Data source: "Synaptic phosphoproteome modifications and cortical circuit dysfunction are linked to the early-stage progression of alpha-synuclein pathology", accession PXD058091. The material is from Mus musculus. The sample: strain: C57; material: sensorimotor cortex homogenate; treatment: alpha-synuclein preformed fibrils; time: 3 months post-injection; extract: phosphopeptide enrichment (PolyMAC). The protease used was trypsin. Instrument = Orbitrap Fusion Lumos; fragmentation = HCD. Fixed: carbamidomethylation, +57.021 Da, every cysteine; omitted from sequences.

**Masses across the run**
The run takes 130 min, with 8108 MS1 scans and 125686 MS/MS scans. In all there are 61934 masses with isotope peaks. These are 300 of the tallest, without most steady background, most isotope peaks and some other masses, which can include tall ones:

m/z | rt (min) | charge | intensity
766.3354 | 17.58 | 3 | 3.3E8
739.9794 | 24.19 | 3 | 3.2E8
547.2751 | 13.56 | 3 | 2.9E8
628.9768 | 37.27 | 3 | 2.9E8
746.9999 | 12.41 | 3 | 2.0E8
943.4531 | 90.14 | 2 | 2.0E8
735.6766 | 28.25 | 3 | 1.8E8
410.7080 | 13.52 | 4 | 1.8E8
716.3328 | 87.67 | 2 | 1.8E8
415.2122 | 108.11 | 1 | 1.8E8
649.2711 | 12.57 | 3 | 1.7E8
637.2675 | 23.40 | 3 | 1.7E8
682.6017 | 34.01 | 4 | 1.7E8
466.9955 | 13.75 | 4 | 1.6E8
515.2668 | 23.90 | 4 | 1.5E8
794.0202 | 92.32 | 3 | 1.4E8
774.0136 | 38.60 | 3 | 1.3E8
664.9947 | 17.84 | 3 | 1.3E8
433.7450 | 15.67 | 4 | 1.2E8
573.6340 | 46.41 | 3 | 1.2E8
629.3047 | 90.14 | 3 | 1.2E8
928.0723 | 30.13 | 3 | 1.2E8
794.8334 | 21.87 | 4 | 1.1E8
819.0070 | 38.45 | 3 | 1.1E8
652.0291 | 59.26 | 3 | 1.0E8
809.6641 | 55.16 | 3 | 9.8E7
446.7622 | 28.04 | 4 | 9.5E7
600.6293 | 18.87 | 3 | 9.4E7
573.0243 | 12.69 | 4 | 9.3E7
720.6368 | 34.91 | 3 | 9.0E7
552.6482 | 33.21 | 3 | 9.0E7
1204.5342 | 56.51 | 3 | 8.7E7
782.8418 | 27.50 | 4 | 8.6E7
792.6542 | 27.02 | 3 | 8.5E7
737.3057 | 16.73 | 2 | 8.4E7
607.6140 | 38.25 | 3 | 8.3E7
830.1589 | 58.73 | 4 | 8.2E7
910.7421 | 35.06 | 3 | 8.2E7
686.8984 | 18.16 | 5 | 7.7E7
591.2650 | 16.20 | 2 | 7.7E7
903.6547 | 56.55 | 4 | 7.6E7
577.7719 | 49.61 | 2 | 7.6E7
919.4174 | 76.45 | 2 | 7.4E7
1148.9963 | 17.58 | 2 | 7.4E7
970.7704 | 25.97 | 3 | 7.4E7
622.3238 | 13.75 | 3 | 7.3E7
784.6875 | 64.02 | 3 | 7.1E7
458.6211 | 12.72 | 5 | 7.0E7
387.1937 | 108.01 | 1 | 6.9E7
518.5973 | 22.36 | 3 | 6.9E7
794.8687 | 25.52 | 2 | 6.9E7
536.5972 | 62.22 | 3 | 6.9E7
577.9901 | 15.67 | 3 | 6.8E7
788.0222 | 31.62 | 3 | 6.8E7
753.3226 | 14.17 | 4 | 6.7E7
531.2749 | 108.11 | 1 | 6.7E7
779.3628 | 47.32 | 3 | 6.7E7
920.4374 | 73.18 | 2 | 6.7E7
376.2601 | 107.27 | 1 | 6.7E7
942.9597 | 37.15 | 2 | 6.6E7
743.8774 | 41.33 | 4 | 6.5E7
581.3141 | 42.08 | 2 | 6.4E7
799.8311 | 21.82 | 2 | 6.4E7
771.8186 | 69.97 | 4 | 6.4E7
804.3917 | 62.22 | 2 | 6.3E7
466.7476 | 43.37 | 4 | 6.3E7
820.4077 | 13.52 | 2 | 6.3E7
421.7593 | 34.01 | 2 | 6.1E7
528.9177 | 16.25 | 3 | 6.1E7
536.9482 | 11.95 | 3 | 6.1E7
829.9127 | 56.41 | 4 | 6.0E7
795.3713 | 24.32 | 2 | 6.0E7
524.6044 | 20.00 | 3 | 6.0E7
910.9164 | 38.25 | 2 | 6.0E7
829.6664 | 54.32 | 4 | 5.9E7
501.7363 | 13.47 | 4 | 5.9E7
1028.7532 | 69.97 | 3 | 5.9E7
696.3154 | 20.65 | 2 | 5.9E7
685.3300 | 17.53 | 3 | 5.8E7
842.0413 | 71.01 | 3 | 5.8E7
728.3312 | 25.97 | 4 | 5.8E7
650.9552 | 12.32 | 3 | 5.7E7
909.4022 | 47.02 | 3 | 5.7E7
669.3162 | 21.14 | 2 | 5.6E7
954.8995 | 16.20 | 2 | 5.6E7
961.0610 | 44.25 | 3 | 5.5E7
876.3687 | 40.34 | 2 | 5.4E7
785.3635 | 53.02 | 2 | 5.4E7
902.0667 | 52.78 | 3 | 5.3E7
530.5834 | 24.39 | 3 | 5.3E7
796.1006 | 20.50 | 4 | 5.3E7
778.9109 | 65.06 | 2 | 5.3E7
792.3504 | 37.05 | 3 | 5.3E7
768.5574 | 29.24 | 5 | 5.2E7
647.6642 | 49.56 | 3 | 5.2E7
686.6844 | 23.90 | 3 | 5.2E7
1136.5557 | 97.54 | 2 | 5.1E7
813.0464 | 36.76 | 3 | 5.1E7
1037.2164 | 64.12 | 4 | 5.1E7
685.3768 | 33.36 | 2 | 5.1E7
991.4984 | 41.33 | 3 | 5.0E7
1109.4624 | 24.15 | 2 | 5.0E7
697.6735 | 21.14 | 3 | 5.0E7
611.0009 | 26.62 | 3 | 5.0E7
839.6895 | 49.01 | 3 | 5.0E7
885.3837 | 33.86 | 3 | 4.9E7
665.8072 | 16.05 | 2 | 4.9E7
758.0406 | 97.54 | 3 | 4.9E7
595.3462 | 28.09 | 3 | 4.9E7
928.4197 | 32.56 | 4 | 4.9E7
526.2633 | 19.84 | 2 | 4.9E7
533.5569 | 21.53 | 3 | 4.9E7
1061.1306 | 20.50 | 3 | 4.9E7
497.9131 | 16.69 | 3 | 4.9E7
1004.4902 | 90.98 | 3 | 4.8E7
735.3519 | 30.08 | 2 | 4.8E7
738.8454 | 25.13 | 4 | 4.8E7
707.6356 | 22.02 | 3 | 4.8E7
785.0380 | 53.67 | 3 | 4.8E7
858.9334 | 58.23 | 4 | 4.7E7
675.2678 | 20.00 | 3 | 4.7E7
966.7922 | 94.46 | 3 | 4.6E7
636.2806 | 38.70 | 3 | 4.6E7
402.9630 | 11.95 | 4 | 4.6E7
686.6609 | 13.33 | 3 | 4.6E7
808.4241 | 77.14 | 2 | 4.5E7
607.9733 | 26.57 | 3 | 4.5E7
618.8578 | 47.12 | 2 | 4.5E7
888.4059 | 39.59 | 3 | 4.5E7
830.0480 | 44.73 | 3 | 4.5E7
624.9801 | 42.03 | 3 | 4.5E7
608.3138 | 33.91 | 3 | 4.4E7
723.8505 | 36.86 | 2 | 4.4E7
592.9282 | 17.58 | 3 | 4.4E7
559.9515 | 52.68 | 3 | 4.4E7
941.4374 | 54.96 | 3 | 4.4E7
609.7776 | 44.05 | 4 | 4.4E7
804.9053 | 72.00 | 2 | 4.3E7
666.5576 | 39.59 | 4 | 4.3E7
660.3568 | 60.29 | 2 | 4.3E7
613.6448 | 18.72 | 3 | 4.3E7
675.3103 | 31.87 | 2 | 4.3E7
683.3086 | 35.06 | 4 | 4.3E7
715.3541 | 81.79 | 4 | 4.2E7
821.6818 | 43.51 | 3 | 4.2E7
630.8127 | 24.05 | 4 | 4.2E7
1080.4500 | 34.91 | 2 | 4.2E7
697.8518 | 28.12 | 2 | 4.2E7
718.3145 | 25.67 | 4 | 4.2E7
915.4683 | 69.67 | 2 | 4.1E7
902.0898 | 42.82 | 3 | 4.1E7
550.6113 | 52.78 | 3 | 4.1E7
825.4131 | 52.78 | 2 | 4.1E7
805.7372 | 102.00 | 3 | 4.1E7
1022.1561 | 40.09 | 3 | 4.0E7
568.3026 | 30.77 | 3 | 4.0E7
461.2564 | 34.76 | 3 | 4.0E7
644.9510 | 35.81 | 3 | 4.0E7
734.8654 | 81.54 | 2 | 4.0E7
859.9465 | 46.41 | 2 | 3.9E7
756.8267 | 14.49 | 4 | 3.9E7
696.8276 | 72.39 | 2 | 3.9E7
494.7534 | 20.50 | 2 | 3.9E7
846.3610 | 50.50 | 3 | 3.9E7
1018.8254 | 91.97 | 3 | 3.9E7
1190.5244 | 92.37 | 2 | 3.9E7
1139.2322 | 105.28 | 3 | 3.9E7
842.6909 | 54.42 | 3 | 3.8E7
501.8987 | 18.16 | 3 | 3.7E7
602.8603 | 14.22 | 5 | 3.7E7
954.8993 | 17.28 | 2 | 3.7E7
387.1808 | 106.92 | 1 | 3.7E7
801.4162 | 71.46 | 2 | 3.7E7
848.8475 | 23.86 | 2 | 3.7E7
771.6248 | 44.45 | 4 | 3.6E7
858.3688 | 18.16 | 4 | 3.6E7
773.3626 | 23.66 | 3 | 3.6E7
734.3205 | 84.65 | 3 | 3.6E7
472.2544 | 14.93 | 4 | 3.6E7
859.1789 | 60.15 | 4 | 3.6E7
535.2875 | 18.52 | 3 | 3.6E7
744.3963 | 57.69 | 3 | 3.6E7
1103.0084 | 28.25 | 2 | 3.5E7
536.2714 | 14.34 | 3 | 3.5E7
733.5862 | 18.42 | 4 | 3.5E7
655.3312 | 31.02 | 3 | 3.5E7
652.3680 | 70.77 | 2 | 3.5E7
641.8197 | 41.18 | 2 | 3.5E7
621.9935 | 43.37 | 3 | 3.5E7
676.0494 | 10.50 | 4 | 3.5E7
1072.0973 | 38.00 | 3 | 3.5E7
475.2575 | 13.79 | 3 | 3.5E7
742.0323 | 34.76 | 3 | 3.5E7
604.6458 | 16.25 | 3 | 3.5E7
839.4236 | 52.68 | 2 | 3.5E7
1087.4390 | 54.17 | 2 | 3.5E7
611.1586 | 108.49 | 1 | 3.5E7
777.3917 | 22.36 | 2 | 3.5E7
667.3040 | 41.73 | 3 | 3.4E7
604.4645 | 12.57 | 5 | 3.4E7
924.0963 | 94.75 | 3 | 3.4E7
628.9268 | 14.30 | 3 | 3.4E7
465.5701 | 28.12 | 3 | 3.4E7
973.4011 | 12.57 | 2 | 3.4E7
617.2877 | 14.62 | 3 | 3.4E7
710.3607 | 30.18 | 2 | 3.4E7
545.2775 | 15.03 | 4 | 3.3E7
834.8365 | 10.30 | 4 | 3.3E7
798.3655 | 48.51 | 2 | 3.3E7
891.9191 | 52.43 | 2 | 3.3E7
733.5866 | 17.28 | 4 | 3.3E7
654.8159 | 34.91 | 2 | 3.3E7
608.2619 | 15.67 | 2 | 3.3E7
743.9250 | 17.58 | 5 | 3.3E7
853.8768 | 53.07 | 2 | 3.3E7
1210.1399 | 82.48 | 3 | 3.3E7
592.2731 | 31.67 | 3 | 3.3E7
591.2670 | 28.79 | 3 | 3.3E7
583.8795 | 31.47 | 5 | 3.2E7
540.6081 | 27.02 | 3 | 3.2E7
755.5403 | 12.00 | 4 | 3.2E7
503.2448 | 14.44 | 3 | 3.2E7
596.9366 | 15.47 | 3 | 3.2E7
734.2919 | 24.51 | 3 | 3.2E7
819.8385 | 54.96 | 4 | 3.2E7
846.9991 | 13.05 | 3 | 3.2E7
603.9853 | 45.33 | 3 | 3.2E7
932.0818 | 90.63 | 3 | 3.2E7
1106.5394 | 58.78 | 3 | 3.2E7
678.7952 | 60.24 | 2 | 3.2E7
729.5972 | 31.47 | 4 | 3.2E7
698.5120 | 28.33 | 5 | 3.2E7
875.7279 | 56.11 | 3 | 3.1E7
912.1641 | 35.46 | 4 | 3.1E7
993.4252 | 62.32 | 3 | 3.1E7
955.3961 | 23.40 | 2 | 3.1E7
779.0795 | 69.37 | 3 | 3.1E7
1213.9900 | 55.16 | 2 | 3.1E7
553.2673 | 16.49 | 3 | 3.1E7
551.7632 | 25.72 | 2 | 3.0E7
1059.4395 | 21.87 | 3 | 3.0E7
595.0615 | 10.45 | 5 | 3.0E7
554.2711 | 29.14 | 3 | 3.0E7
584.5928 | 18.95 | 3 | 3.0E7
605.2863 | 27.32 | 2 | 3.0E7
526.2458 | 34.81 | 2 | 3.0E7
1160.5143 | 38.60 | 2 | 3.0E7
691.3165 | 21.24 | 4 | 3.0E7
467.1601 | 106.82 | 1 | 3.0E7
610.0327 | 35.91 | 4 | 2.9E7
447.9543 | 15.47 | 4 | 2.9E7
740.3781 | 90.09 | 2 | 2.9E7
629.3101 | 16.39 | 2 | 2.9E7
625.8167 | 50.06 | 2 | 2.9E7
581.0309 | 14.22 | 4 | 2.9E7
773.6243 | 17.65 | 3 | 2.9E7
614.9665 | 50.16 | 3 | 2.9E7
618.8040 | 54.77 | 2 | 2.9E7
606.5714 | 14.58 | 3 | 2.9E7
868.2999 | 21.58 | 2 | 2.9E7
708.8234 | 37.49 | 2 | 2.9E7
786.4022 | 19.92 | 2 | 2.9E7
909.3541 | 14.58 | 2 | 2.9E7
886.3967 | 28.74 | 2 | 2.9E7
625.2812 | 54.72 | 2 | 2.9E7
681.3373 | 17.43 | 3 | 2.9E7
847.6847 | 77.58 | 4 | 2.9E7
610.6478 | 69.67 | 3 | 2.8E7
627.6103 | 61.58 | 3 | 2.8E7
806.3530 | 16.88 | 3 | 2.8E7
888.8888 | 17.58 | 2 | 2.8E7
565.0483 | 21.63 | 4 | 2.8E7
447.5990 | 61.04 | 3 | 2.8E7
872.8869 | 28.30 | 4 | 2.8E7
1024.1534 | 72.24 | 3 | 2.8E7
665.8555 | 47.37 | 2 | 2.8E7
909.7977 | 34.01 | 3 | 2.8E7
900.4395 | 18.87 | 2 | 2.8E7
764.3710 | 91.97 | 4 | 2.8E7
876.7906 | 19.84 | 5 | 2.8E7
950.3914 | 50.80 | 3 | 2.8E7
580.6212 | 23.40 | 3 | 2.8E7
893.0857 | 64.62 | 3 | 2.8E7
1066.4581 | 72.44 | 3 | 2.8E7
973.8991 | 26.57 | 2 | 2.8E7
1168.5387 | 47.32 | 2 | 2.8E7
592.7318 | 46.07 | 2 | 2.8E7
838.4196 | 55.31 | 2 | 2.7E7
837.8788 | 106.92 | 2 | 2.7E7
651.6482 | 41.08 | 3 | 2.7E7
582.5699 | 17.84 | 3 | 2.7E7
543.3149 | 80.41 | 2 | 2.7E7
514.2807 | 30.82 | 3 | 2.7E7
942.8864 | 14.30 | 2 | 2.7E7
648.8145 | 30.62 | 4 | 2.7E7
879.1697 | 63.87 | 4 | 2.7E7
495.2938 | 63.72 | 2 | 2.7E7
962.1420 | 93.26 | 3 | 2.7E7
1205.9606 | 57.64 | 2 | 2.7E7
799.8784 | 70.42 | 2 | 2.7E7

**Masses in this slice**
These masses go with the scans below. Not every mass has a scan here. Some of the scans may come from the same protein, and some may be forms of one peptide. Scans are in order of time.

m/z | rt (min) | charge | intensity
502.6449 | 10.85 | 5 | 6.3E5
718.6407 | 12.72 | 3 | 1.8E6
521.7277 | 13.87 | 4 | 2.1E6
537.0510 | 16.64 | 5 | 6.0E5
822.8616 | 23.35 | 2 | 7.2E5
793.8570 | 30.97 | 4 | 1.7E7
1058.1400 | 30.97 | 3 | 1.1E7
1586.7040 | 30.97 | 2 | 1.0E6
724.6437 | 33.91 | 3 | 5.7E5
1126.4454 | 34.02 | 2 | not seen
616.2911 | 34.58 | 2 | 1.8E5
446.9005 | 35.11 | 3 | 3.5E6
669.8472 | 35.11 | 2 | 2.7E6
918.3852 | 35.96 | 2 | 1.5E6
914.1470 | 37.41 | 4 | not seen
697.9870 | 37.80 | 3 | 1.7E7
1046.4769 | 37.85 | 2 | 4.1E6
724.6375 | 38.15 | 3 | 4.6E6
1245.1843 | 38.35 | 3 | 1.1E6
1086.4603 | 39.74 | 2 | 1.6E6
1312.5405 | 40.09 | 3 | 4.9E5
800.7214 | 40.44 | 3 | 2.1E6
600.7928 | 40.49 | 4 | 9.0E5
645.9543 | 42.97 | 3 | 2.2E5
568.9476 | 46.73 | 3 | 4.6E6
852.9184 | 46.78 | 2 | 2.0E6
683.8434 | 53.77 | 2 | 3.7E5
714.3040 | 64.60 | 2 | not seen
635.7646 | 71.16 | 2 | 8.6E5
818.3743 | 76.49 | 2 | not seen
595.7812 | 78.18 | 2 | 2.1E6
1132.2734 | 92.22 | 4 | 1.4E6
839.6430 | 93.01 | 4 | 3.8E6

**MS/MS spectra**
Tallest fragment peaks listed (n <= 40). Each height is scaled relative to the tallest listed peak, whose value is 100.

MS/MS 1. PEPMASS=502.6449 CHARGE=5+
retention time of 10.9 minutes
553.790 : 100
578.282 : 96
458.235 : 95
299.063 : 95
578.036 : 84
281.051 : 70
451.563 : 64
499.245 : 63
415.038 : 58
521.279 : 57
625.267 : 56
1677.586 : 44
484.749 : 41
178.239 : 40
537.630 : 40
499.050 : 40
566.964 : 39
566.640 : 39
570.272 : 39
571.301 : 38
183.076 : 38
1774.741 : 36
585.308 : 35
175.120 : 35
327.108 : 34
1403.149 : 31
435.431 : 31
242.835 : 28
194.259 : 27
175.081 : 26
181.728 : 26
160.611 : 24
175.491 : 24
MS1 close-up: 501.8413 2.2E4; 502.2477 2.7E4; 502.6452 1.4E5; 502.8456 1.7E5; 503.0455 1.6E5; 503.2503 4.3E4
Fragment matches: none made
Shortlist: unidentified

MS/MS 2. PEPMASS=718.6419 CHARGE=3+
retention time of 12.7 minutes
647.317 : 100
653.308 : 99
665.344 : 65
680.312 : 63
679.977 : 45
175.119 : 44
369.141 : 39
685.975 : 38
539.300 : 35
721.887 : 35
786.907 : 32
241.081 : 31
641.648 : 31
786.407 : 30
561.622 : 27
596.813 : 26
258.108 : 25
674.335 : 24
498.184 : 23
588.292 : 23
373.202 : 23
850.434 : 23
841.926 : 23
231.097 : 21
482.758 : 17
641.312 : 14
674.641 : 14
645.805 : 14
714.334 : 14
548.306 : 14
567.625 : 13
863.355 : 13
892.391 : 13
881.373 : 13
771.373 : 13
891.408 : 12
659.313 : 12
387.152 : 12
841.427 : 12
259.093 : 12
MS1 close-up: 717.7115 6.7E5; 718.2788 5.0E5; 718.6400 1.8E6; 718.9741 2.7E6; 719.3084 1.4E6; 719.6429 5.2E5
Fragment matches: y1 175.119; a2 231.097; b2-H2O 241.081; b2 259.093; b3-H2O 369.141; b3 387.152; b4-H2O 498.184; y9-H3PO4++ 588.292; y10-H3PO4++ 645.805; p-H3PO4+++ 685.975; y11-H3PO4++ 714.334; b7-H2O 863.355; b7 881.373
Shortlist: {"EEQELHDIHS[+79.9663]TRS[+79.9663]KER": "uncertain", "EEQELHDIHS[+79.9663]T[+79.9663]RSKER": "outside chance", "EEQELHDIHST[+79.9663]RS[+79.9663]KER": "outside chance"}

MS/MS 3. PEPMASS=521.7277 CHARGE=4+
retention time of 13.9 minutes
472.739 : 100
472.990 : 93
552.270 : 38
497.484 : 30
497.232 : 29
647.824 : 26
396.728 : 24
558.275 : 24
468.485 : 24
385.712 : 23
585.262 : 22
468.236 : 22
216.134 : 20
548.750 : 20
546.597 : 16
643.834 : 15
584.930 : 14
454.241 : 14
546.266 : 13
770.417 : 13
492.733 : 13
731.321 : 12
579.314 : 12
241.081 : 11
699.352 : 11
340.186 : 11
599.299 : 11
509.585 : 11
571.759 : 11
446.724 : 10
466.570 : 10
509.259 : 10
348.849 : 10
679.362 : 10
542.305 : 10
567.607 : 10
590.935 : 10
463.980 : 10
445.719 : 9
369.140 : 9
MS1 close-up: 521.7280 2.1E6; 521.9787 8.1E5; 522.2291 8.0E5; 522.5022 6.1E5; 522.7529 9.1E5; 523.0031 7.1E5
Fragment matches: b2 216.134; y7-H3PO4++ 445.719; p-H3PO4++++ 497.232; p-H3PO4++++ 13C 497.484; b9++ 548.750; y9-H3PO4++ 571.759; b5-NH3 585.262; b14+++ 590.935; b6 731.321
Shortlist: {"SKEEQELHDIHS[+79.9663]TRS[+79.9663]K": "uncertain", "SKEEQELHDIHS[+79.9663]T[+79.9663]RSK": "outside chance", "SKEEQELHDIHST[+79.9663]RS[+79.9663]K": "outside chance"}

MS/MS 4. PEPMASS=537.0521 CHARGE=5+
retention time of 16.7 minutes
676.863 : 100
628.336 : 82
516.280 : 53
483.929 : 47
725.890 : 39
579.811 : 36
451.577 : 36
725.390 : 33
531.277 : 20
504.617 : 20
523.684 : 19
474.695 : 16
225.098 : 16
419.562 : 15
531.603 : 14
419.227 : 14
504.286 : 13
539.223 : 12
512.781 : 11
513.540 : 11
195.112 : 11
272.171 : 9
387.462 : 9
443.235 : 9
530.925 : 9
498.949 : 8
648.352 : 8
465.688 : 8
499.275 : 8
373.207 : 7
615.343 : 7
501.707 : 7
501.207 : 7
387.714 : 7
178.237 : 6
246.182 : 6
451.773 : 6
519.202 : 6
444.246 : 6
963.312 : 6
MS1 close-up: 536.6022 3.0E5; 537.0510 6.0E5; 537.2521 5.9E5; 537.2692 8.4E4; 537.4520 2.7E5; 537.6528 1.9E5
Fragment matches: PP internal 195.112; b2 225.098; y11+++ 419.227; y11+++ 13C 419.562; y12+++ 451.577; y13+++ 483.929; y14+++ 516.280; b10-H2O++ 523.684; b6-H3PO4 539.223; y10++ 579.811; y11++ 628.336; y12++ 676.863; y13++ 725.390; y13++ 13C 725.890; b9 963.312
Shortlist: {"SHSGTS[+79.9663]PDNTAPPPPPPRPQPSHSR": "uncertain", "SHS[+79.9663]GTSPDNTAPPPPPPRPQPSHSR": "outside chance", "SHSGT[+79.9663]SPDNTAPPPPPPRPQPSHSR": "outside chance"}

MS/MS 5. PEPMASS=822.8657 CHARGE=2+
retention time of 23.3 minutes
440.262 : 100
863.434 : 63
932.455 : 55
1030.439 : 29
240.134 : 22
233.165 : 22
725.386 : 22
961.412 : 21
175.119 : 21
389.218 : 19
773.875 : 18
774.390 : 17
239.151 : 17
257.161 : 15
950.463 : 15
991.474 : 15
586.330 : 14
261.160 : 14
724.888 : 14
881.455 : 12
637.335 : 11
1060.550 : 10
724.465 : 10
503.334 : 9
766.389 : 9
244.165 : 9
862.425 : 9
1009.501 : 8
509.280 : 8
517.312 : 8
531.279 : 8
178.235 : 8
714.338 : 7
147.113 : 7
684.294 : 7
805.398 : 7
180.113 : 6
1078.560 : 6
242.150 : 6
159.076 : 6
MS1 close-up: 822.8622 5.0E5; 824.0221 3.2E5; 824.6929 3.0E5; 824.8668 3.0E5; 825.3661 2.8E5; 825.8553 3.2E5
Fragment matches: y1 175.119; a2 233.165; LQ internal 242.150; QK internal 257.161; b2 261.160; b3 389.218; y4 440.262; y5-H3PO4 509.280; b4 517.312; b5-H3PO4 586.330; y6-H3PO4 637.335; y7-H3PO4 766.389; p-H3PO4++ 773.875; y8-H3PO4 863.434; y8 961.412; y9-H3PO4 1030.439
Shortlist: {"FLQKS[+79.9663]PEQS[+79.9663]PPAR": "secure"}

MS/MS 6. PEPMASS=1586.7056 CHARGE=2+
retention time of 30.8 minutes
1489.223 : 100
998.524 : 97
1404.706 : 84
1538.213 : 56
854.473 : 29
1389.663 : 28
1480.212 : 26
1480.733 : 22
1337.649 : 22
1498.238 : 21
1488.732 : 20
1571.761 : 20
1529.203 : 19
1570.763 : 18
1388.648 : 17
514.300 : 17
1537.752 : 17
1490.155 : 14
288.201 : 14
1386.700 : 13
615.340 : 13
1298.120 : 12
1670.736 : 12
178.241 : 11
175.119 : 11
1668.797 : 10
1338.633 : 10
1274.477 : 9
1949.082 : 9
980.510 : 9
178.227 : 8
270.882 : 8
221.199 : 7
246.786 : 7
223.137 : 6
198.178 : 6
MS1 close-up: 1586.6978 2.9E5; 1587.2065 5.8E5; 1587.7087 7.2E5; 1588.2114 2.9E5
Fragment matches: y1 175.119; y2 288.201; y4 514.300; y5 615.340; y8 854.473; y10-H2O 980.510; y10 998.524; b13 1337.649; y14-H2O 1386.700; y27-H3PO4++ 1389.663; y14 1404.706; y16-H3PO4 1570.763; y16-H3PO4 13C 1571.761; b16-H3PO4 1670.736
Shortlist: {"AQPSDNAPEKGNKS[+79.9663]PS[+79.9663]PPPDGSPAATPEIR": "probable"}

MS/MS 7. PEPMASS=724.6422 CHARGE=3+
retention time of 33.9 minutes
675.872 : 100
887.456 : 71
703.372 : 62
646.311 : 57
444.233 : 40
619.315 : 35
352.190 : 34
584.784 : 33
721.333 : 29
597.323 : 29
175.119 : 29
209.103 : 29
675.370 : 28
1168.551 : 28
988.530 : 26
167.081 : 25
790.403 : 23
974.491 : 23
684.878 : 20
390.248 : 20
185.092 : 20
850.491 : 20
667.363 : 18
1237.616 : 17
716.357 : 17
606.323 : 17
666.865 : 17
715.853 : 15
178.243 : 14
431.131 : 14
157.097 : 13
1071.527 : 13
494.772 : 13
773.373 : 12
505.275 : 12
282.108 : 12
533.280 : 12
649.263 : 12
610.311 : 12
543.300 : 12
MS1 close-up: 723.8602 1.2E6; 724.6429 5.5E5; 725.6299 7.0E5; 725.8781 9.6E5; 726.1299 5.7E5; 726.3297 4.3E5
Fragment matches: y1 175.119; y6++ 352.190; y3 390.248; y8++ 444.233; y4 505.275; y5 606.323; y12-H3PO4++ 619.315; PSSS[+79.9663]PI internal 649.263; y6 703.372; y14++ 773.373; y7 790.403; y8 887.456; y9 974.491; y10 1071.527; y12-H3PO4 1237.616
Shortlist: {"MGPSSS[+79.9663]PIPS[+79.9663]PSPSPTDSKR": "uncertain", "MGPS[+79.9663]SSPIPS[+79.9663]PSPSPTDSKR": "outside chance", "MGPSS[+79.9663]SPIPS[+79.9663]PSPSPTDSKR": "outside chance"}

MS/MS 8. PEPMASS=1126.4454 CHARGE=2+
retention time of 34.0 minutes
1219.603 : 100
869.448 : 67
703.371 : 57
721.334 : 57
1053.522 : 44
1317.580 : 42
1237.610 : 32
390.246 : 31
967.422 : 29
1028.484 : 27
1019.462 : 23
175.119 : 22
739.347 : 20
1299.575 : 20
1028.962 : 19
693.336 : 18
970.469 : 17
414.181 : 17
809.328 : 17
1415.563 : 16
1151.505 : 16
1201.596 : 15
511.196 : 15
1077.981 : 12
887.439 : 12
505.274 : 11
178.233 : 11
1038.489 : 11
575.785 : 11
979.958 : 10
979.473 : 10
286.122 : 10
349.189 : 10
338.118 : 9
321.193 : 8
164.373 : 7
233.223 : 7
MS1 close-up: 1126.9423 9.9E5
Fragment matches: y1 175.119; b3 286.122; y3 390.246; y4 505.274; y6 703.371; b8-H3PO4 739.347; y8-H3PO4 869.448; y8 967.422; y10-H3PO4 1053.522; y10 1151.505; y12-H3PO4 1317.580; y12 1415.563
Shortlist: {"MGPS[+79.9663]SSPIPS[+79.9663]PSPS[+79.9663]PTDSKR": "outside chance", "MGPSSS[+79.9663]PIPS[+79.9663]PSPS[+79.9663]PTDSKR": "outside chance", "MGPSS[+79.9663]SPIPS[+79.9663]PSPS[+79.9663]PTDSKR": "outside chance"}

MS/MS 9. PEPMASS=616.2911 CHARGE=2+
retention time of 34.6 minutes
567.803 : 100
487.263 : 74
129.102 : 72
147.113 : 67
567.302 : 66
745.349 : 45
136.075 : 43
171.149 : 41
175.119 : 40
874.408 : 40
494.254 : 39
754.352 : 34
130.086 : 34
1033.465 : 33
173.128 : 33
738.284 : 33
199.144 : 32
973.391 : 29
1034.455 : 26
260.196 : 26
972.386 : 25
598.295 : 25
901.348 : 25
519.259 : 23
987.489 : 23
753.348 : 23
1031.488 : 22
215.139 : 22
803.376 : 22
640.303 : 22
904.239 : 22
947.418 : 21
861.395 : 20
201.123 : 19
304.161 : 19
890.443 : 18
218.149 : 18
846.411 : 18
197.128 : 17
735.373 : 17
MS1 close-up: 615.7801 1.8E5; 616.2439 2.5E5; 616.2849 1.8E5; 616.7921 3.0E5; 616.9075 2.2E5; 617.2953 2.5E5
Fragment matches: y1-H2O 129.102; y1-NH3 130.086; immonium Y 136.075; y1 147.113; y2 260.196; b9-H3PO4++ 494.254; p-H3PO4++ 567.302; b6-H3PO4 640.303; b6 738.284; b7-H3PO4 803.376; b8-H3PO4 874.408; b7 901.348; b8 972.386; b8 13C 973.391; b9-H3PO4 987.489
Shortlist: {"RGS[+79.9663]DELYAIK": "probable"}

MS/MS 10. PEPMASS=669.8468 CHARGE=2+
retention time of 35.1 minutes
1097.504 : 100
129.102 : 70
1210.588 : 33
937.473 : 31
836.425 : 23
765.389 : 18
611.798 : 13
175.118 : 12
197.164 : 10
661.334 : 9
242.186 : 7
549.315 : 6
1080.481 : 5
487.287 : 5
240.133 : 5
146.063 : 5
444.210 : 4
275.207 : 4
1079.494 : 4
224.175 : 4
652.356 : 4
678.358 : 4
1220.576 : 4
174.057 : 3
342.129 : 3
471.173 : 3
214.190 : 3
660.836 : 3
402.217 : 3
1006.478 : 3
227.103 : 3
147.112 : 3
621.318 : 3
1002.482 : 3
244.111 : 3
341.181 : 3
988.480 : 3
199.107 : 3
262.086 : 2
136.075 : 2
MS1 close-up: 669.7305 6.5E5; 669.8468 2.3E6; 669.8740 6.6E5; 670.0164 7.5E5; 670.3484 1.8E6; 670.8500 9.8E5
Fragment matches: y1 175.118; a2 214.190; b2-H2O 224.175; b2 242.186; CT internal 262.086; b3 402.217; y4 549.315; p-H2O++ 660.836; b6 661.334; y5 678.358; y6 765.389; y7 836.425; y8 937.473; y9-H2O 1079.494; y9-NH3 1080.481; y9 1097.504; y10 1210.588
Shortlist: {"KICTASENFLR": "secure"}

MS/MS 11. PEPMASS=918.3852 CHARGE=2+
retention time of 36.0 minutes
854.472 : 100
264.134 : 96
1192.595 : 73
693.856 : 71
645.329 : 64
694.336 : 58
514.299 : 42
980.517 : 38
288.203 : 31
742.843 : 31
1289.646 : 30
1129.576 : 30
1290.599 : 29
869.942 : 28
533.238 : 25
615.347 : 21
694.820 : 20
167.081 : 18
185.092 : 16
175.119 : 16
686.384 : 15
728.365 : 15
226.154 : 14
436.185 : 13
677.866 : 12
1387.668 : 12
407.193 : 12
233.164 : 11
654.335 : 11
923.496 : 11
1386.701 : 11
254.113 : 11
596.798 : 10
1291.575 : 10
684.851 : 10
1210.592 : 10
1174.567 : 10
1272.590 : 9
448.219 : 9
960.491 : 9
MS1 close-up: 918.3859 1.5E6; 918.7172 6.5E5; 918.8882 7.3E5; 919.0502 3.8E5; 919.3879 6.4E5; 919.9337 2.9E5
Against scan 6, this peptide measures about 1336.64 Da lighter. The peaks in common include that scan's y1, y2, y4, y5 and y8.
Fragment matches: b2-H2O 167.081; y1 175.119; b2 185.092; b3-H3PO4 254.113; y2 288.203; PPPD internal 407.193; b5-H3PO4 448.219; y4 514.299; y12-H3PO4++ 596.798; y5 615.347; y13-H3PO4++ 645.329; y6 686.384; y14-H3PO4++ 693.856; y14++ 742.843; y8 854.472; y9-H3PO4 923.496; y10-H3PO4 980.517; y12-H3PO4 1192.595; y13-H3PO4 1289.646; y14-H3PO4 1386.701
Shortlist: {"SPS[+79.9663]PPPDGS[+79.9663]PAATPEIR": "favoured", "S[+79.9663]PSPPPDGS[+79.9663]PAATPEIR": "outside chance"}

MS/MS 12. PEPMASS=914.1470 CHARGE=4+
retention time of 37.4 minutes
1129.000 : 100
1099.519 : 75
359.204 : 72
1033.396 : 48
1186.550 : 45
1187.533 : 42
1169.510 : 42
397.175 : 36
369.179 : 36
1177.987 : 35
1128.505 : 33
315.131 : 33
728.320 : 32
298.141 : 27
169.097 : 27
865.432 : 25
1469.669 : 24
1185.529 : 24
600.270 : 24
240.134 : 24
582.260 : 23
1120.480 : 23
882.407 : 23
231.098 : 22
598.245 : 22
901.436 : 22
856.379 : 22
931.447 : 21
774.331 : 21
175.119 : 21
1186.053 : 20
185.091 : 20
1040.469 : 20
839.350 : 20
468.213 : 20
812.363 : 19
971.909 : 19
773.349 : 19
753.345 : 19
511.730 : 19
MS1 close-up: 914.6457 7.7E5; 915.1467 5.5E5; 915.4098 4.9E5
Fragment matches: PA internal 169.097; SP internal 185.091; TE internal 231.098; PAE internal 298.141; b3 315.131; b4-NH3 397.175; b5-NH3 468.213; b6-H2O 582.260; b6 600.270; b7 728.320; b8-NH3 839.350; b8 856.379; y8-H3PO4 931.447; y17++ 971.909; b10-H2O 1040.469; y10-H3PO4 1099.519; y21-H3PO4++ 1128.505; b11-H2O 1169.510; y11-H3PO4 1186.550; b11 1187.533
Shortlist: {"QADVADQQTTELPAENGETENQSPAS[+79.9663]EEEKEAK": "probable"}

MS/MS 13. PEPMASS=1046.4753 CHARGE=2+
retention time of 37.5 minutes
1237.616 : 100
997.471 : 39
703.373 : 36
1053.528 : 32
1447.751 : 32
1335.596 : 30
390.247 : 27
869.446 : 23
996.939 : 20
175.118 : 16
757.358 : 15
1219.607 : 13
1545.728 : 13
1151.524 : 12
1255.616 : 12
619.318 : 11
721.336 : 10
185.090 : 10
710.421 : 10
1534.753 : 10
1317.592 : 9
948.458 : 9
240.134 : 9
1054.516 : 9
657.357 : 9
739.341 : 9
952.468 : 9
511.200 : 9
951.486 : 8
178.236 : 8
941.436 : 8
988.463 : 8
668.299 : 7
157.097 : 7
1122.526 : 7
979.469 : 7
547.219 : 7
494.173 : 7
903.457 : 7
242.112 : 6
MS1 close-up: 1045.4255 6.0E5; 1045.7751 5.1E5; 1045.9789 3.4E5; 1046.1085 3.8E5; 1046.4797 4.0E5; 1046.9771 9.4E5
Fragment matches: y1 175.118; GPS internal 242.112; y3 390.247; b6 547.219; y12-H3PO4++ 619.318; y12++ 668.299; y6 703.373; b8-H2O 739.341; b8 757.358; y8-H3PO4 869.446; y18-H3PO4++ 903.457; b10 941.436; p-H3PO4++ 997.471; y10-H3PO4 1053.528; y10 1151.524; y12-H3PO4 1237.616; y12-H2O 1317.592; y12 1335.596; y14-H3PO4 1447.751; y14 1545.728
Shortlist: {"MGPSSSPIPSPSPS[+79.9663]PTDSKR": "probable"}

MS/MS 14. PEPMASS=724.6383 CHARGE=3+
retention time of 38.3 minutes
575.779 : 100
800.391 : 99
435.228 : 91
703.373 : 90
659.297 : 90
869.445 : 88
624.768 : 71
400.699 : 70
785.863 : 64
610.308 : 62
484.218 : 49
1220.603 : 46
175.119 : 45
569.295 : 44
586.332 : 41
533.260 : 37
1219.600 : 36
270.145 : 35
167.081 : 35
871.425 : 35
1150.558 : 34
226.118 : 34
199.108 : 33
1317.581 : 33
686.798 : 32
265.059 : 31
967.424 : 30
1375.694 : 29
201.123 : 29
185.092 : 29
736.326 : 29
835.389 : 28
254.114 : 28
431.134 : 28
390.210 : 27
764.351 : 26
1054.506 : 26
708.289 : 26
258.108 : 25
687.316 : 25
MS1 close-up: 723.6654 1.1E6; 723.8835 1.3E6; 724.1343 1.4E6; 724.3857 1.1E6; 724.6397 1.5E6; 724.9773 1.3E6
Compared with scan 13, the neutral mass is about 79.96 Da heavier. Shared peaks include scan 13's y1 and y6. Moved by the same mass, divided by the ion's charge: that scan's y12++ to 708.289.
Fragment matches: y1 175.119; y8-H3PO4++ 435.228; y8++ 484.218; PSSSPI internal 569.295; y12-H3PO4++ 659.297; y6 703.373; y12++ 708.289; y8-H3PO4 869.445; y8 967.424; y12-H3PO4 1317.581
Shortlist: {"MGPSSSPIPS[+79.9663]PSPS[+79.9663]PTDSKR": "uncertain", "MGPSSSPIPSPS[+79.9663]PS[+79.9663]PTDSKR": "outside chance"}

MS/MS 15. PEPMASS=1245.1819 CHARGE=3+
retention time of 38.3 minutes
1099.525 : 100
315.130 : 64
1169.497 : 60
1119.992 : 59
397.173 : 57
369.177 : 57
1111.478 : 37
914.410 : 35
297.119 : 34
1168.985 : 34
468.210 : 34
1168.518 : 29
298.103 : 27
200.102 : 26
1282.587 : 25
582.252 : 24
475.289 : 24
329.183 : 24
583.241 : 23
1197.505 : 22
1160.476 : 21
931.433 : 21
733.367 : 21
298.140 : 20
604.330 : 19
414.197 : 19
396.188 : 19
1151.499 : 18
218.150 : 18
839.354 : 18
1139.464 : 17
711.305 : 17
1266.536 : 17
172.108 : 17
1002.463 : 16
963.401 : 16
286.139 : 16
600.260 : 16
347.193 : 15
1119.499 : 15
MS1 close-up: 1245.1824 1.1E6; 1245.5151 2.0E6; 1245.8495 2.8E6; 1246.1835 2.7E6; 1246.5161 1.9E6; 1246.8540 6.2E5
Fragment matches: a2 172.108; b2 200.102; y2 218.150; ADV internal 286.139; b3-H2O 297.119; b3-NH3 298.103; PAE internal 298.140; b3 315.130; y3-H2O 329.183; y3 347.193; b4-H2O 396.188; b4-NH3 397.173; b4 414.197; b5-NH3 468.210; y4 475.289; b6-H2O 582.252; b6-NH3 583.241; b6 600.260; y5 604.330; b7-NH3 711.305; y6 733.367; b8-NH3 839.354; y8-H3PO4 931.433; y9-H3PO4 1002.463; y10-H3PO4 1099.525; b11-H2O 1169.497; y10 1197.505; y11-H3PO4 1266.536; b12-H2O 1282.587
Shortlist: {"QADVADQQTTELPAENGETENQS[+79.9663]PAS[+79.9663]EEEKEAK": "probable"}

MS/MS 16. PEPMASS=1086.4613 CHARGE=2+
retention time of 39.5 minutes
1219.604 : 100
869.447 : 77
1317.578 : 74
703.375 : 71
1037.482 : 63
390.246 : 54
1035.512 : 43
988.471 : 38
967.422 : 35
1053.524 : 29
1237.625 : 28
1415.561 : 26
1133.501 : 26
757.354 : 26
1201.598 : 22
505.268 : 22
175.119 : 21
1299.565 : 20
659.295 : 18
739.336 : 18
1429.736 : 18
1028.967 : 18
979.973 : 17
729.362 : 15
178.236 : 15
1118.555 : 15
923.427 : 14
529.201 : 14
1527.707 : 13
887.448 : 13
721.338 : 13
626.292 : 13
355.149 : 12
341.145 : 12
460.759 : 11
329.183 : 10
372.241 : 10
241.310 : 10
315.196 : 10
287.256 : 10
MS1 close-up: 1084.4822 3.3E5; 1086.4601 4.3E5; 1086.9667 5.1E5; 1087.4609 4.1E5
Against scan 13, this peptide measures about 79.97 Da heavier. Recurring here: that scan's b8, y1, y3 and y6. Moved by the same mass: that scan's y12 to 1415.561.
Fragment matches: y1 175.119; y3 390.246; y4 505.268; b6-H2O 529.201; y12-H3PO4++ 659.295; y6 703.375; a8 729.362; b8-H2O 739.336; b8 757.354; y8-H3PO4 869.447; b10-H2O 923.427; y8 967.422; y10-H3PO4 1133.501; y12-H3PO4 1317.578; y12 1415.561; y14-H3PO4 1527.707
Shortlist: {"MGPSSSPIPSPS[+79.9663]PS[+79.9663]PTDSKR": "uncertain", "MGPSSSPIPS[+79.9663]PSPS[+79.9663]PTDSKR": "outside chance"}

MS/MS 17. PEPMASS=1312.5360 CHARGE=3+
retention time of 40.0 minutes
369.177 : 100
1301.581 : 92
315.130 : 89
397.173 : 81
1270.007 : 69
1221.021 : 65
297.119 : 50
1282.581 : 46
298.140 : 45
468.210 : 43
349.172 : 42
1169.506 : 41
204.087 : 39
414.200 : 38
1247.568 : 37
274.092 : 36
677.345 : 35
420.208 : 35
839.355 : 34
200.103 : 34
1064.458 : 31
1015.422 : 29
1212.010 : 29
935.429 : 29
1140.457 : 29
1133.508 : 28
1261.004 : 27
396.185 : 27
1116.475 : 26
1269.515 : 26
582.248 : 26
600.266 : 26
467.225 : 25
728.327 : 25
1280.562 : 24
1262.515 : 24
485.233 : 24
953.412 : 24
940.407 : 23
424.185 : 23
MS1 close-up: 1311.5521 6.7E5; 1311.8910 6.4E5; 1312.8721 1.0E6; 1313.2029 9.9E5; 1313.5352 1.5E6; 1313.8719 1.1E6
Compared with scan 15, this peptide measures about 202.06 Da heavier. Recurring here: scan 15's b2, b3, b4 and b6. Moved by the same mass: that scan's y2 to 420.208 (y4 here), y4 to 677.345 (y6 here), y6 to 935.429 (y8 here).
Fragment matches: b2 200.103; b3-H2O 297.119; PAE internal 298.140; b3 315.130; y3 349.172; b4-H2O 396.185; b4-NH3 397.173; b4 414.200; y4 420.208; b5-H2O 467.225; b5-NH3 468.210; b5 485.233; b6-H2O 582.248; b6 600.266; y6 677.345; b7 728.327; b8-NH3 839.355; y8 935.429; b9-NH3 940.407; y10-H3PO4 1133.508; b11-H2O 1169.506; y23-H3PO4++ 1269.515; y23-H3PO4++ 13C 1270.007; b12-H2O 1282.581; y12-H3PO4 1301.581
Shortlist: {"QADVADQQTTELPAENGETENQS[+79.9663]PAS[+79.9663]EEEKEAKSD": "probable"}

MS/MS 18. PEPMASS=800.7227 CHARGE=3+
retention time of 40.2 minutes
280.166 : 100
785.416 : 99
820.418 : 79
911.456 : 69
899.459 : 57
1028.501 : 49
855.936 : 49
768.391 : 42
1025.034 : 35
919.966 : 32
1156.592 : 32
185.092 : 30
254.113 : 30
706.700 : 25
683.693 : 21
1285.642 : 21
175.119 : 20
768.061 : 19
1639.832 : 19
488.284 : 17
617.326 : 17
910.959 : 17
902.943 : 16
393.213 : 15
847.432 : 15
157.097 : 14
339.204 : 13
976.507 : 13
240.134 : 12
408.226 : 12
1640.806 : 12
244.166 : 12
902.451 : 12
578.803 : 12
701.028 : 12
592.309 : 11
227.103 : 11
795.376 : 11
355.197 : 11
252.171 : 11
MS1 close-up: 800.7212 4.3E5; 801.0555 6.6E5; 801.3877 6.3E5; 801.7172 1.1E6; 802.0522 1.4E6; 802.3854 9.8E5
Fragment matches: a2 157.097; y1 175.119; b2 185.092; PE internal 227.103; b3-H3PO4 254.113; PLQ internal 339.204; PEK internal 355.197; y7++ 393.213; y4 488.284; y10++ 578.803; b6-H3PO4 592.309; y5 617.326; y18+++ 683.693; p-H3PO4+++ 768.061; y7-NH3 768.391; y7 785.416; y14++ 820.418; y15-NH3++ 847.432; y15++ 855.936; y8 899.459; y16-H2O++ 910.959; y16-NH3++ 911.456; y16++ 919.966; y17++ 976.507; y18++ 1025.034; y9 1028.501; y10 1156.592; y11 1285.642; y14 1639.832
Shortlist: {"SPS[+79.9663]PLQAPEKEKENPAELAER": "probable", "S[+79.9663]PSPLQAPEKEKENPAELAER": "outside chance"}

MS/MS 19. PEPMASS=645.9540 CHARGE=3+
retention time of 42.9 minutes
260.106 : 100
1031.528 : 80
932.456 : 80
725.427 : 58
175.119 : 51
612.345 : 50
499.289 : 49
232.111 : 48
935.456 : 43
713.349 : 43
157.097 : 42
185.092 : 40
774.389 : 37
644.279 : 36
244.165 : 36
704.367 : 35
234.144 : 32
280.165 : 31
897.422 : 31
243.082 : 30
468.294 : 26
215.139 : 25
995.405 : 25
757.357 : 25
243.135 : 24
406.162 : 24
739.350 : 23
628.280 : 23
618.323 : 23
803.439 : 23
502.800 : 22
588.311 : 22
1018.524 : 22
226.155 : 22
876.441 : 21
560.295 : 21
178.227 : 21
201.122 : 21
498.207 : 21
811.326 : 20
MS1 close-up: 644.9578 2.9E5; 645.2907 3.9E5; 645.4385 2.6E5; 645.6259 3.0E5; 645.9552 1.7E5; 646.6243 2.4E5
Fragment matches: y2 234.144; y7++ 406.162; y9++ 498.207; b7 644.279; y7-H3PO4 713.349; b8-H2O 739.350; b8 757.357; y7 811.326; y9-H3PO4 897.422; y9 995.405
Shortlist: {"MGPSSSPIPSPSPS[+79.9663]PTDSK": "uncertain", "MGPSSSPIPSPSPSPT[+79.9663]DSK": "outside chance", "MGPSSSPIPSPSPSPTDS[+79.9663]K": "outside chance"}

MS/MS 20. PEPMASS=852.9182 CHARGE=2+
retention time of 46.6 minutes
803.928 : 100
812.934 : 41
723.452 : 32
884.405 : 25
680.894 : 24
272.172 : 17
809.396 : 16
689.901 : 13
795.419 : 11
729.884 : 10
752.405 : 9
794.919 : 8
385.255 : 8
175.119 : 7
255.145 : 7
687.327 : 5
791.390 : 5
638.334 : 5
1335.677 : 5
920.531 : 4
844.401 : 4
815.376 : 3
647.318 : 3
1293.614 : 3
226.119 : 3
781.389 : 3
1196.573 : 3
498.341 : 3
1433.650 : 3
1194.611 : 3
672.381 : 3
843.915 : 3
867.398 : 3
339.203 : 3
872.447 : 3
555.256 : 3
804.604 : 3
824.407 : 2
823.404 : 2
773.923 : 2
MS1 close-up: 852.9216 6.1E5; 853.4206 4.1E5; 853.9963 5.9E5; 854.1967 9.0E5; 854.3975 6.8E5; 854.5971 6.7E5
Fragment matches: y1 175.119; PQ internal 226.119; y2-NH3 255.145; y2 272.172; PQL internal 339.203; y3 385.255; y4 498.341; b10-H3PO4++ 555.256; y12-H3PO4++ 680.894; b6 687.327; y6 723.452; y12++ 729.884; p-H3PO4++ 803.928; b7 815.376; p-H2O++ 843.915; p-NH3++ 844.401; y7-H2O 872.447; b8-H3PO4 884.405; y8-H3PO4 920.531; b12-H3PO4 1335.677; b12 1433.650
Shortlist: {"MDGNLRQS[+79.9663]PQLLPR": "secure"}

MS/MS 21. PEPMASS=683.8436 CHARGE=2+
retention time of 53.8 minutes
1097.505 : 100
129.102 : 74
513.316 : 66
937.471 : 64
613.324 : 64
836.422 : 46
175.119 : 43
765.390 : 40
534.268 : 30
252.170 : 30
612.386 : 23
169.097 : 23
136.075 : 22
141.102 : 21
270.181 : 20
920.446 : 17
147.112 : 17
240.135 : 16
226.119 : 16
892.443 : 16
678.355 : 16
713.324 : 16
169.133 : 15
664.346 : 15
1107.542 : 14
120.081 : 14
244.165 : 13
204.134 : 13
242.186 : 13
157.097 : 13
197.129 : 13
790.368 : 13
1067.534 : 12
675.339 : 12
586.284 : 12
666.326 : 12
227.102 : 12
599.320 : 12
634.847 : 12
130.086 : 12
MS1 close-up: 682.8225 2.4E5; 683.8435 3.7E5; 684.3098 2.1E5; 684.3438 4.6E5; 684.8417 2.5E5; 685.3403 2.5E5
Relative to scan 10, this peptide measures about 27.99 Da heavier. Recurring here: that scan's y1, y5, y6, y7, y8 and y9. Shifted by that mass: scan 10's b2 to 270.181.
Fragment matches: immonium F 120.081; a1 129.102; b1 157.097; y1 175.119; a2 242.186; b2-H2O 252.170; b2 270.181; y5 678.355; y6 765.390; y7 836.422; y8-NH3 920.446; y8 937.471; y9 1097.505
Shortlist: {"[+27.9949]-KICTASENFLR": "favoured"}

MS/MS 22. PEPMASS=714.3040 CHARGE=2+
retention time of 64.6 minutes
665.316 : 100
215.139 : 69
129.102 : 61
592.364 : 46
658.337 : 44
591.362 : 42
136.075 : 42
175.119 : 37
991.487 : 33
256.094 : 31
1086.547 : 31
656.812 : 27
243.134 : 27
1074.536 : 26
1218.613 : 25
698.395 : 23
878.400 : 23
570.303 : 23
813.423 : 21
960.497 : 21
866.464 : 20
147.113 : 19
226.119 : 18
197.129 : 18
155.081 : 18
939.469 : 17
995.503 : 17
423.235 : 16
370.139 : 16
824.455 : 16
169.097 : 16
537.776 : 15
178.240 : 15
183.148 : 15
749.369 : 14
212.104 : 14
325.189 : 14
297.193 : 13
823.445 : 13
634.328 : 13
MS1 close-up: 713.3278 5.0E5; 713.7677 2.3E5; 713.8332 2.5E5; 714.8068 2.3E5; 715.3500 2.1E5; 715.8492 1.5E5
Fragment matches: y1 175.119; b3-H3PO4 256.094; b4-H3PO4 370.139; y3 423.235; y8++ 537.776; y4 570.303; p-H3PO4++ 665.316; y5 698.395; y6 813.423; y7 960.497; y8 1074.536
Shortlist: {"S[+79.9663]GENFDKFFTR": "secure"}
Probable co-eluting peptide: IPGGIIEDSCVLR [z=2] - b4 325.189; y7 878.400; y8 991.487; y11 1218.613

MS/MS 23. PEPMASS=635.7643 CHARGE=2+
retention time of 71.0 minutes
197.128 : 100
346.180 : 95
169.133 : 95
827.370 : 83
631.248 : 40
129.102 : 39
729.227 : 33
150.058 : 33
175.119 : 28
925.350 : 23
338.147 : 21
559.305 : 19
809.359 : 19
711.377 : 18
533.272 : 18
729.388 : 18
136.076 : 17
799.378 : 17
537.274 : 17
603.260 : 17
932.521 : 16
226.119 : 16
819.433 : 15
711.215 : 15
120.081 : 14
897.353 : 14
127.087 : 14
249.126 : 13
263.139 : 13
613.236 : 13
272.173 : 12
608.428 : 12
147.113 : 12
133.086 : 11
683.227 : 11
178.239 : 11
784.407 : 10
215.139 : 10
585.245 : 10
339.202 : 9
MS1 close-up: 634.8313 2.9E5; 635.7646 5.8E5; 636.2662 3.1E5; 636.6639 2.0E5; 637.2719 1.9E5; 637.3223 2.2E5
Fragment matches: y1 150.058; y2 249.126; y3 346.180; b6-H3PO4 631.248; b6-H2O 711.215; b6 729.227; b8-H3PO4 827.370; a8 897.353; b8 925.350
Shortlist: {"S[+79.9663]PTS[+79.9663]PVPVPVM": "favoured", "SPT[+79.9663]S[+79.9663]PVPVPVM": "outside chance", "S[+79.9663]PT[+79.9663]SPVPVPVM": "outside chance"}

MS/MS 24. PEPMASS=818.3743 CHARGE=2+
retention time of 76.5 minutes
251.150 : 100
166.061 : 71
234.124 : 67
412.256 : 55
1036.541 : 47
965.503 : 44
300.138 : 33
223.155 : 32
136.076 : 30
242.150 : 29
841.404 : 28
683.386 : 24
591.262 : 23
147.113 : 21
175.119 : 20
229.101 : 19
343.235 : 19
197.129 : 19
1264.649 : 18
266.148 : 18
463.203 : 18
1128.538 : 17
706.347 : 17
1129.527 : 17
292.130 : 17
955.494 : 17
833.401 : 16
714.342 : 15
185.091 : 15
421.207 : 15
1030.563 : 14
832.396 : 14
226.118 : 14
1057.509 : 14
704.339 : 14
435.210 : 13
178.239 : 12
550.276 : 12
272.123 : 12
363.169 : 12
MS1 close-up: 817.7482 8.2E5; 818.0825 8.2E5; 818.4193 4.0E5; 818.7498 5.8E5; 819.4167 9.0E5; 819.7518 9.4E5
Fragment matches: none made
Shortlist: none found

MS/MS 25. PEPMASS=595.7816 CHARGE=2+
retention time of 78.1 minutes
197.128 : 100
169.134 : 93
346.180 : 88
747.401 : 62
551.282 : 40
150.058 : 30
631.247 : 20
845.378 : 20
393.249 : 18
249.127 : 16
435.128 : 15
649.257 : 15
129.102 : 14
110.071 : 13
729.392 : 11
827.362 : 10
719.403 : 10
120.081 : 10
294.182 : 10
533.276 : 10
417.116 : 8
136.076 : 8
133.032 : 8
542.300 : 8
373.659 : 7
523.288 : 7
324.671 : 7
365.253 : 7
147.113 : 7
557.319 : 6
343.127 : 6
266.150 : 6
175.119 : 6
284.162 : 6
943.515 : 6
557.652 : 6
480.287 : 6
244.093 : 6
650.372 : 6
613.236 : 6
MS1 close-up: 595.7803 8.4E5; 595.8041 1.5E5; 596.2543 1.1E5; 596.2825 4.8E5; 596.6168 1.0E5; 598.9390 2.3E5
Fragment matches: y1 150.058; PV-CO internal 169.134; PV internal 197.128; y2 249.127; PVP internal 294.182; y3 346.180; PVPV internal 393.249; b4-H2O 435.128; y5 542.300; b6-H3PO4 551.282; b6-H2O 631.247; b6 649.257; b8-H3PO4 747.401; b8-H2O 827.362; b8 845.378; b10-H3PO4 943.515
Shortlist: {"SPTS[+79.9663]PVPVPVM": "uncertain", "S[+79.9663]PTSPVPVPVM": "uncertain", "SPT[+79.9663]SPVPVPVM": "outside chance"}

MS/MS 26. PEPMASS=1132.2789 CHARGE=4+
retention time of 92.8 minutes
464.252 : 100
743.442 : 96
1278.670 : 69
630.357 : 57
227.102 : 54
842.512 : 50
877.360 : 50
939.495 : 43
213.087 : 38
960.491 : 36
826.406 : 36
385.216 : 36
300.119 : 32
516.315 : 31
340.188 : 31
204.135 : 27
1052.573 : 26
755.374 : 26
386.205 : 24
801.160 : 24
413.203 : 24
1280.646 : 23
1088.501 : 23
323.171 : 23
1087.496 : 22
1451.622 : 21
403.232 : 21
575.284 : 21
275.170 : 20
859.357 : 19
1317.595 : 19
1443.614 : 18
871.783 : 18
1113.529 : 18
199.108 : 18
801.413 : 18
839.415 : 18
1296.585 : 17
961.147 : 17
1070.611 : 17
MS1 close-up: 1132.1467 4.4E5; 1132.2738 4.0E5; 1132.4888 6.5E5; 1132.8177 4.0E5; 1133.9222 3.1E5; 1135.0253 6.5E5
Fragment matches: y2 204.135; PEI internal 340.188; y4 464.252; y5-NH3 575.284; y6 755.374; y7 826.406; y8 939.495; y9 1052.573; y11 1278.670; y22++ 1280.646
Shortlist: {"IT[+79.9663]DFGMCKENVFPGSTTRTFCGTPDYIAPEIIAYQPYGK picked at isotope +1": "outside chance", "ITDFGMCKENVFPGSTTRTFCGT[+79.9663]PDYIAPEIIAYQPYGK picked at isotope +1": "outside chance", "ITDFGMCKENVFPGSTTRTFCGTPDY[+79.9663]IAPEIIAYQPYGK picked at isotope +1": "outside chance", "ITDFGMCKENVFPGS[+79.9663]TTRTFCGTPDYIAPEIIAYQPYGK picked at isotope +1": "outside chance"}

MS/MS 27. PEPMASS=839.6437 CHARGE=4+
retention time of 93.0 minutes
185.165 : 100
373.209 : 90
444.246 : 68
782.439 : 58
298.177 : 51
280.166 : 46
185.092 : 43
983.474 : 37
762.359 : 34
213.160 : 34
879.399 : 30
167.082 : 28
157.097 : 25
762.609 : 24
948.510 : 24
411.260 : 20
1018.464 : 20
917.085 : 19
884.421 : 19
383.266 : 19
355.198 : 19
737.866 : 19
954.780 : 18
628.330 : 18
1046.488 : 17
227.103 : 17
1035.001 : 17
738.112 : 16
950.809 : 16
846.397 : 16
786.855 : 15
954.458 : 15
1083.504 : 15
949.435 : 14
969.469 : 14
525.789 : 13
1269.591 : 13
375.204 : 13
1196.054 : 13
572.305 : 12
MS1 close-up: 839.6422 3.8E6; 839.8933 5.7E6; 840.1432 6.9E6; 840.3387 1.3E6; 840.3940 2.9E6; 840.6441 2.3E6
Fragment matches: a2 185.165; b2 213.160; y3-H2O 355.198; y3 373.209; LFN internal 375.204; y4 444.246; y5 572.305; y7 782.439; y9-H3PO4 948.510; y8 949.435; y9 1046.488
Shortlist: {"IVPS[+79.9663]LLFNLQHVEEAESRS[+79.9663]PS[+79.9663]PLQAPEK": "uncertain", "IVPSLLFNLQHVEEAES[+79.9663]RS[+79.9663]PS[+79.9663]PLQAPEK": "outside chance", "IVPS[+79.9663]LLFNLQHVEEAES[+79.9663]RSPS[+79.9663]PLQAPEK": "outside chance"}

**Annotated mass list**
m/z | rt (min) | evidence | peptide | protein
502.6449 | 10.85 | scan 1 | unknown | -
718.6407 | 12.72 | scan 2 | EEQELHDIHS[+79.9663]TRS[+79.9663]KER (site uncertain) | Gpm6a
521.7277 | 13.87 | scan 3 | SKEEQELHDIHS[+79.9663]TRS[+79.9663]K (site uncertain) | Gpm6a
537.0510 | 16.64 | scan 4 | SHSGTS[+79.9663]PDNTAPPPPPPRPQPSHSR (site uncertain) | Reps1
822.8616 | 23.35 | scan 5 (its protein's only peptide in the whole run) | FLQKS[+79.9663]PEQS[+79.9663]PPAR | Gpr155 (rests on one peptide)
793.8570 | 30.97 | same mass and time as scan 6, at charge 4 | AQPSDNAPEKGNKS[+79.9663]PS[+79.9663]PPPDGSPAATPEIR | Bin1
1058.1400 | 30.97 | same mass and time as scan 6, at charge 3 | AQPSDNAPEKGNKS[+79.9663]PS[+79.9663]PPPDGSPAATPEIR | Bin1
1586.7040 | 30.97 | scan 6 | AQPSDNAPEKGNKS[+79.9663]PS[+79.9663]PPPDGSPAATPEIR | Bin1
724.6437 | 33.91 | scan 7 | MGPSSS[+79.9663]PIPS[+79.9663]PSPSPTDSKR (site uncertain) | Prkcg
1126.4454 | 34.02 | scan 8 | MGPS[+79.9663]SSPIPS[+79.9663]PSPS[+79.9663]PTDSKR (site uncertain) | Prkcg
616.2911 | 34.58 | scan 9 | RGS[+79.9663]DELYAIK | Prkcg
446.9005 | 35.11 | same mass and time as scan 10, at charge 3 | KICTASENFLR | Gpm6a
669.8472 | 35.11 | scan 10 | KICTASENFLR | Gpm6a
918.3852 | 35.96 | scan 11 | SPS[+79.9663]PPPDGS[+79.9663]PAATPEIR (site uncertain) | Bin1
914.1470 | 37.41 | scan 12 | QADVADQQTTELPAENGETENQSPAS[+79.9663]EEEKEAK | Hmgn1
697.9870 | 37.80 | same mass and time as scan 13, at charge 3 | MGPSSSPIPSPSPS[+79.9663]PTDSKR | Prkcg
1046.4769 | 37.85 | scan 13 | MGPSSSPIPSPSPS[+79.9663]PTDSKR | Prkcg
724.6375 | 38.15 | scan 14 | MGPSSSPIPS[+79.9663]PSPS[+79.9663]PTDSKR (site uncertain) | Prkcg
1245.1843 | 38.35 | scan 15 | QADVADQQTTELPAENGETENQS[+79.9663]PAS[+79.9663]EEEKEAK | Hmgn1
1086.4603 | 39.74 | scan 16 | MGPSSSPIPSPS[+79.9663]PS[+79.9663]PTDSKR (site uncertain) | Prkcg
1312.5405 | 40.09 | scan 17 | QADVADQQTTELPAENGETENQS[+79.9663]PAS[+79.9663]EEEKEAKSD | Hmgn1
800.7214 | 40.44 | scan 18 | SPS[+79.9663]PLQAPEKEKENPAELAER (site uncertain) | Efr3b
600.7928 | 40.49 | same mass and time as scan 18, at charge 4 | SPS[+79.9663]PLQAPEKEKENPAELAER (site uncertain) | Efr3b
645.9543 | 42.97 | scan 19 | MGPSSSPIPSPSPS[+79.9663]PTDSK (site uncertain) | Prkcg
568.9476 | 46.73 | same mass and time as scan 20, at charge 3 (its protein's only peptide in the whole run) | MDGNLRQS[+79.9663]PQLLPR | Mtx3 (rests on one peptide)
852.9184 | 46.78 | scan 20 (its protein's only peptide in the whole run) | MDGNLRQS[+79.9663]PQLLPR | Mtx3 (rests on one peptide)
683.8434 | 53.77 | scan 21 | [+27.9949]-KICTASENFLR (uncertain) | Gpm6a, if the peptide is right
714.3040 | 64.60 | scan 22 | S[+79.9663]GENFDKFFTR | Prkcg
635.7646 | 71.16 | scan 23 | S[+79.9663]PTS[+79.9663]PVPVPVM (site uncertain) | Prkcg
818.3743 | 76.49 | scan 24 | unknown | -
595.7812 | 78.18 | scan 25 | SPTS[+79.9663]PVPVPVM (site uncertain) | Prkcg
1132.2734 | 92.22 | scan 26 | IT[+79.9663]DFGMCKENVFPGSTTRTFCGTPDYIAPEIIAYQPYGK picked at isotope +1 (only a guess) | Prkcg, if the peptide is right
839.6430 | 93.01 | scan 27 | IVPS[+79.9663]LLFNLQHVEEAESRS[+79.9663]PS[+79.9663]PLQAPEK (site uncertain) | Efr3b

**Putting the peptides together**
- Scans 2, 3 and 10: 3 peptides of Neuronal membrane glycoprotein M6-a (Gpm6a, P35802). These scans cover residues 190-200 and 256-273 of its 278 residues. Scan 21 may belong here too.
- Scans 6 and 11: 2 peptides of Myc box-dependent-interacting protein 1 (Bin1, O08539). These scans cover residues 283-312 of its 588 residues.
- Scans 7, 8, 9, 13, 14, 16, 19, 22, 23 and 25: 5 peptides of Protein kinase C gamma type (Prkcg, P63318). These scans cover residues 317-336, 371-380, 639-649 and 687-697 of its 697 residues. Scan 26 may belong here too.
- Scans 12, 15 and 17: 2 peptides of Non-histone chromosomal protein HMG-14 (Hmgn1, P18608). These scans cover residues 62-96 of its 96 residues.
- Scans 18 and 27: 2 peptides of Protein EFR3 homolog B (Efr3b, Q6ZQ18). These scans cover residues 196-234 of its 817 residues.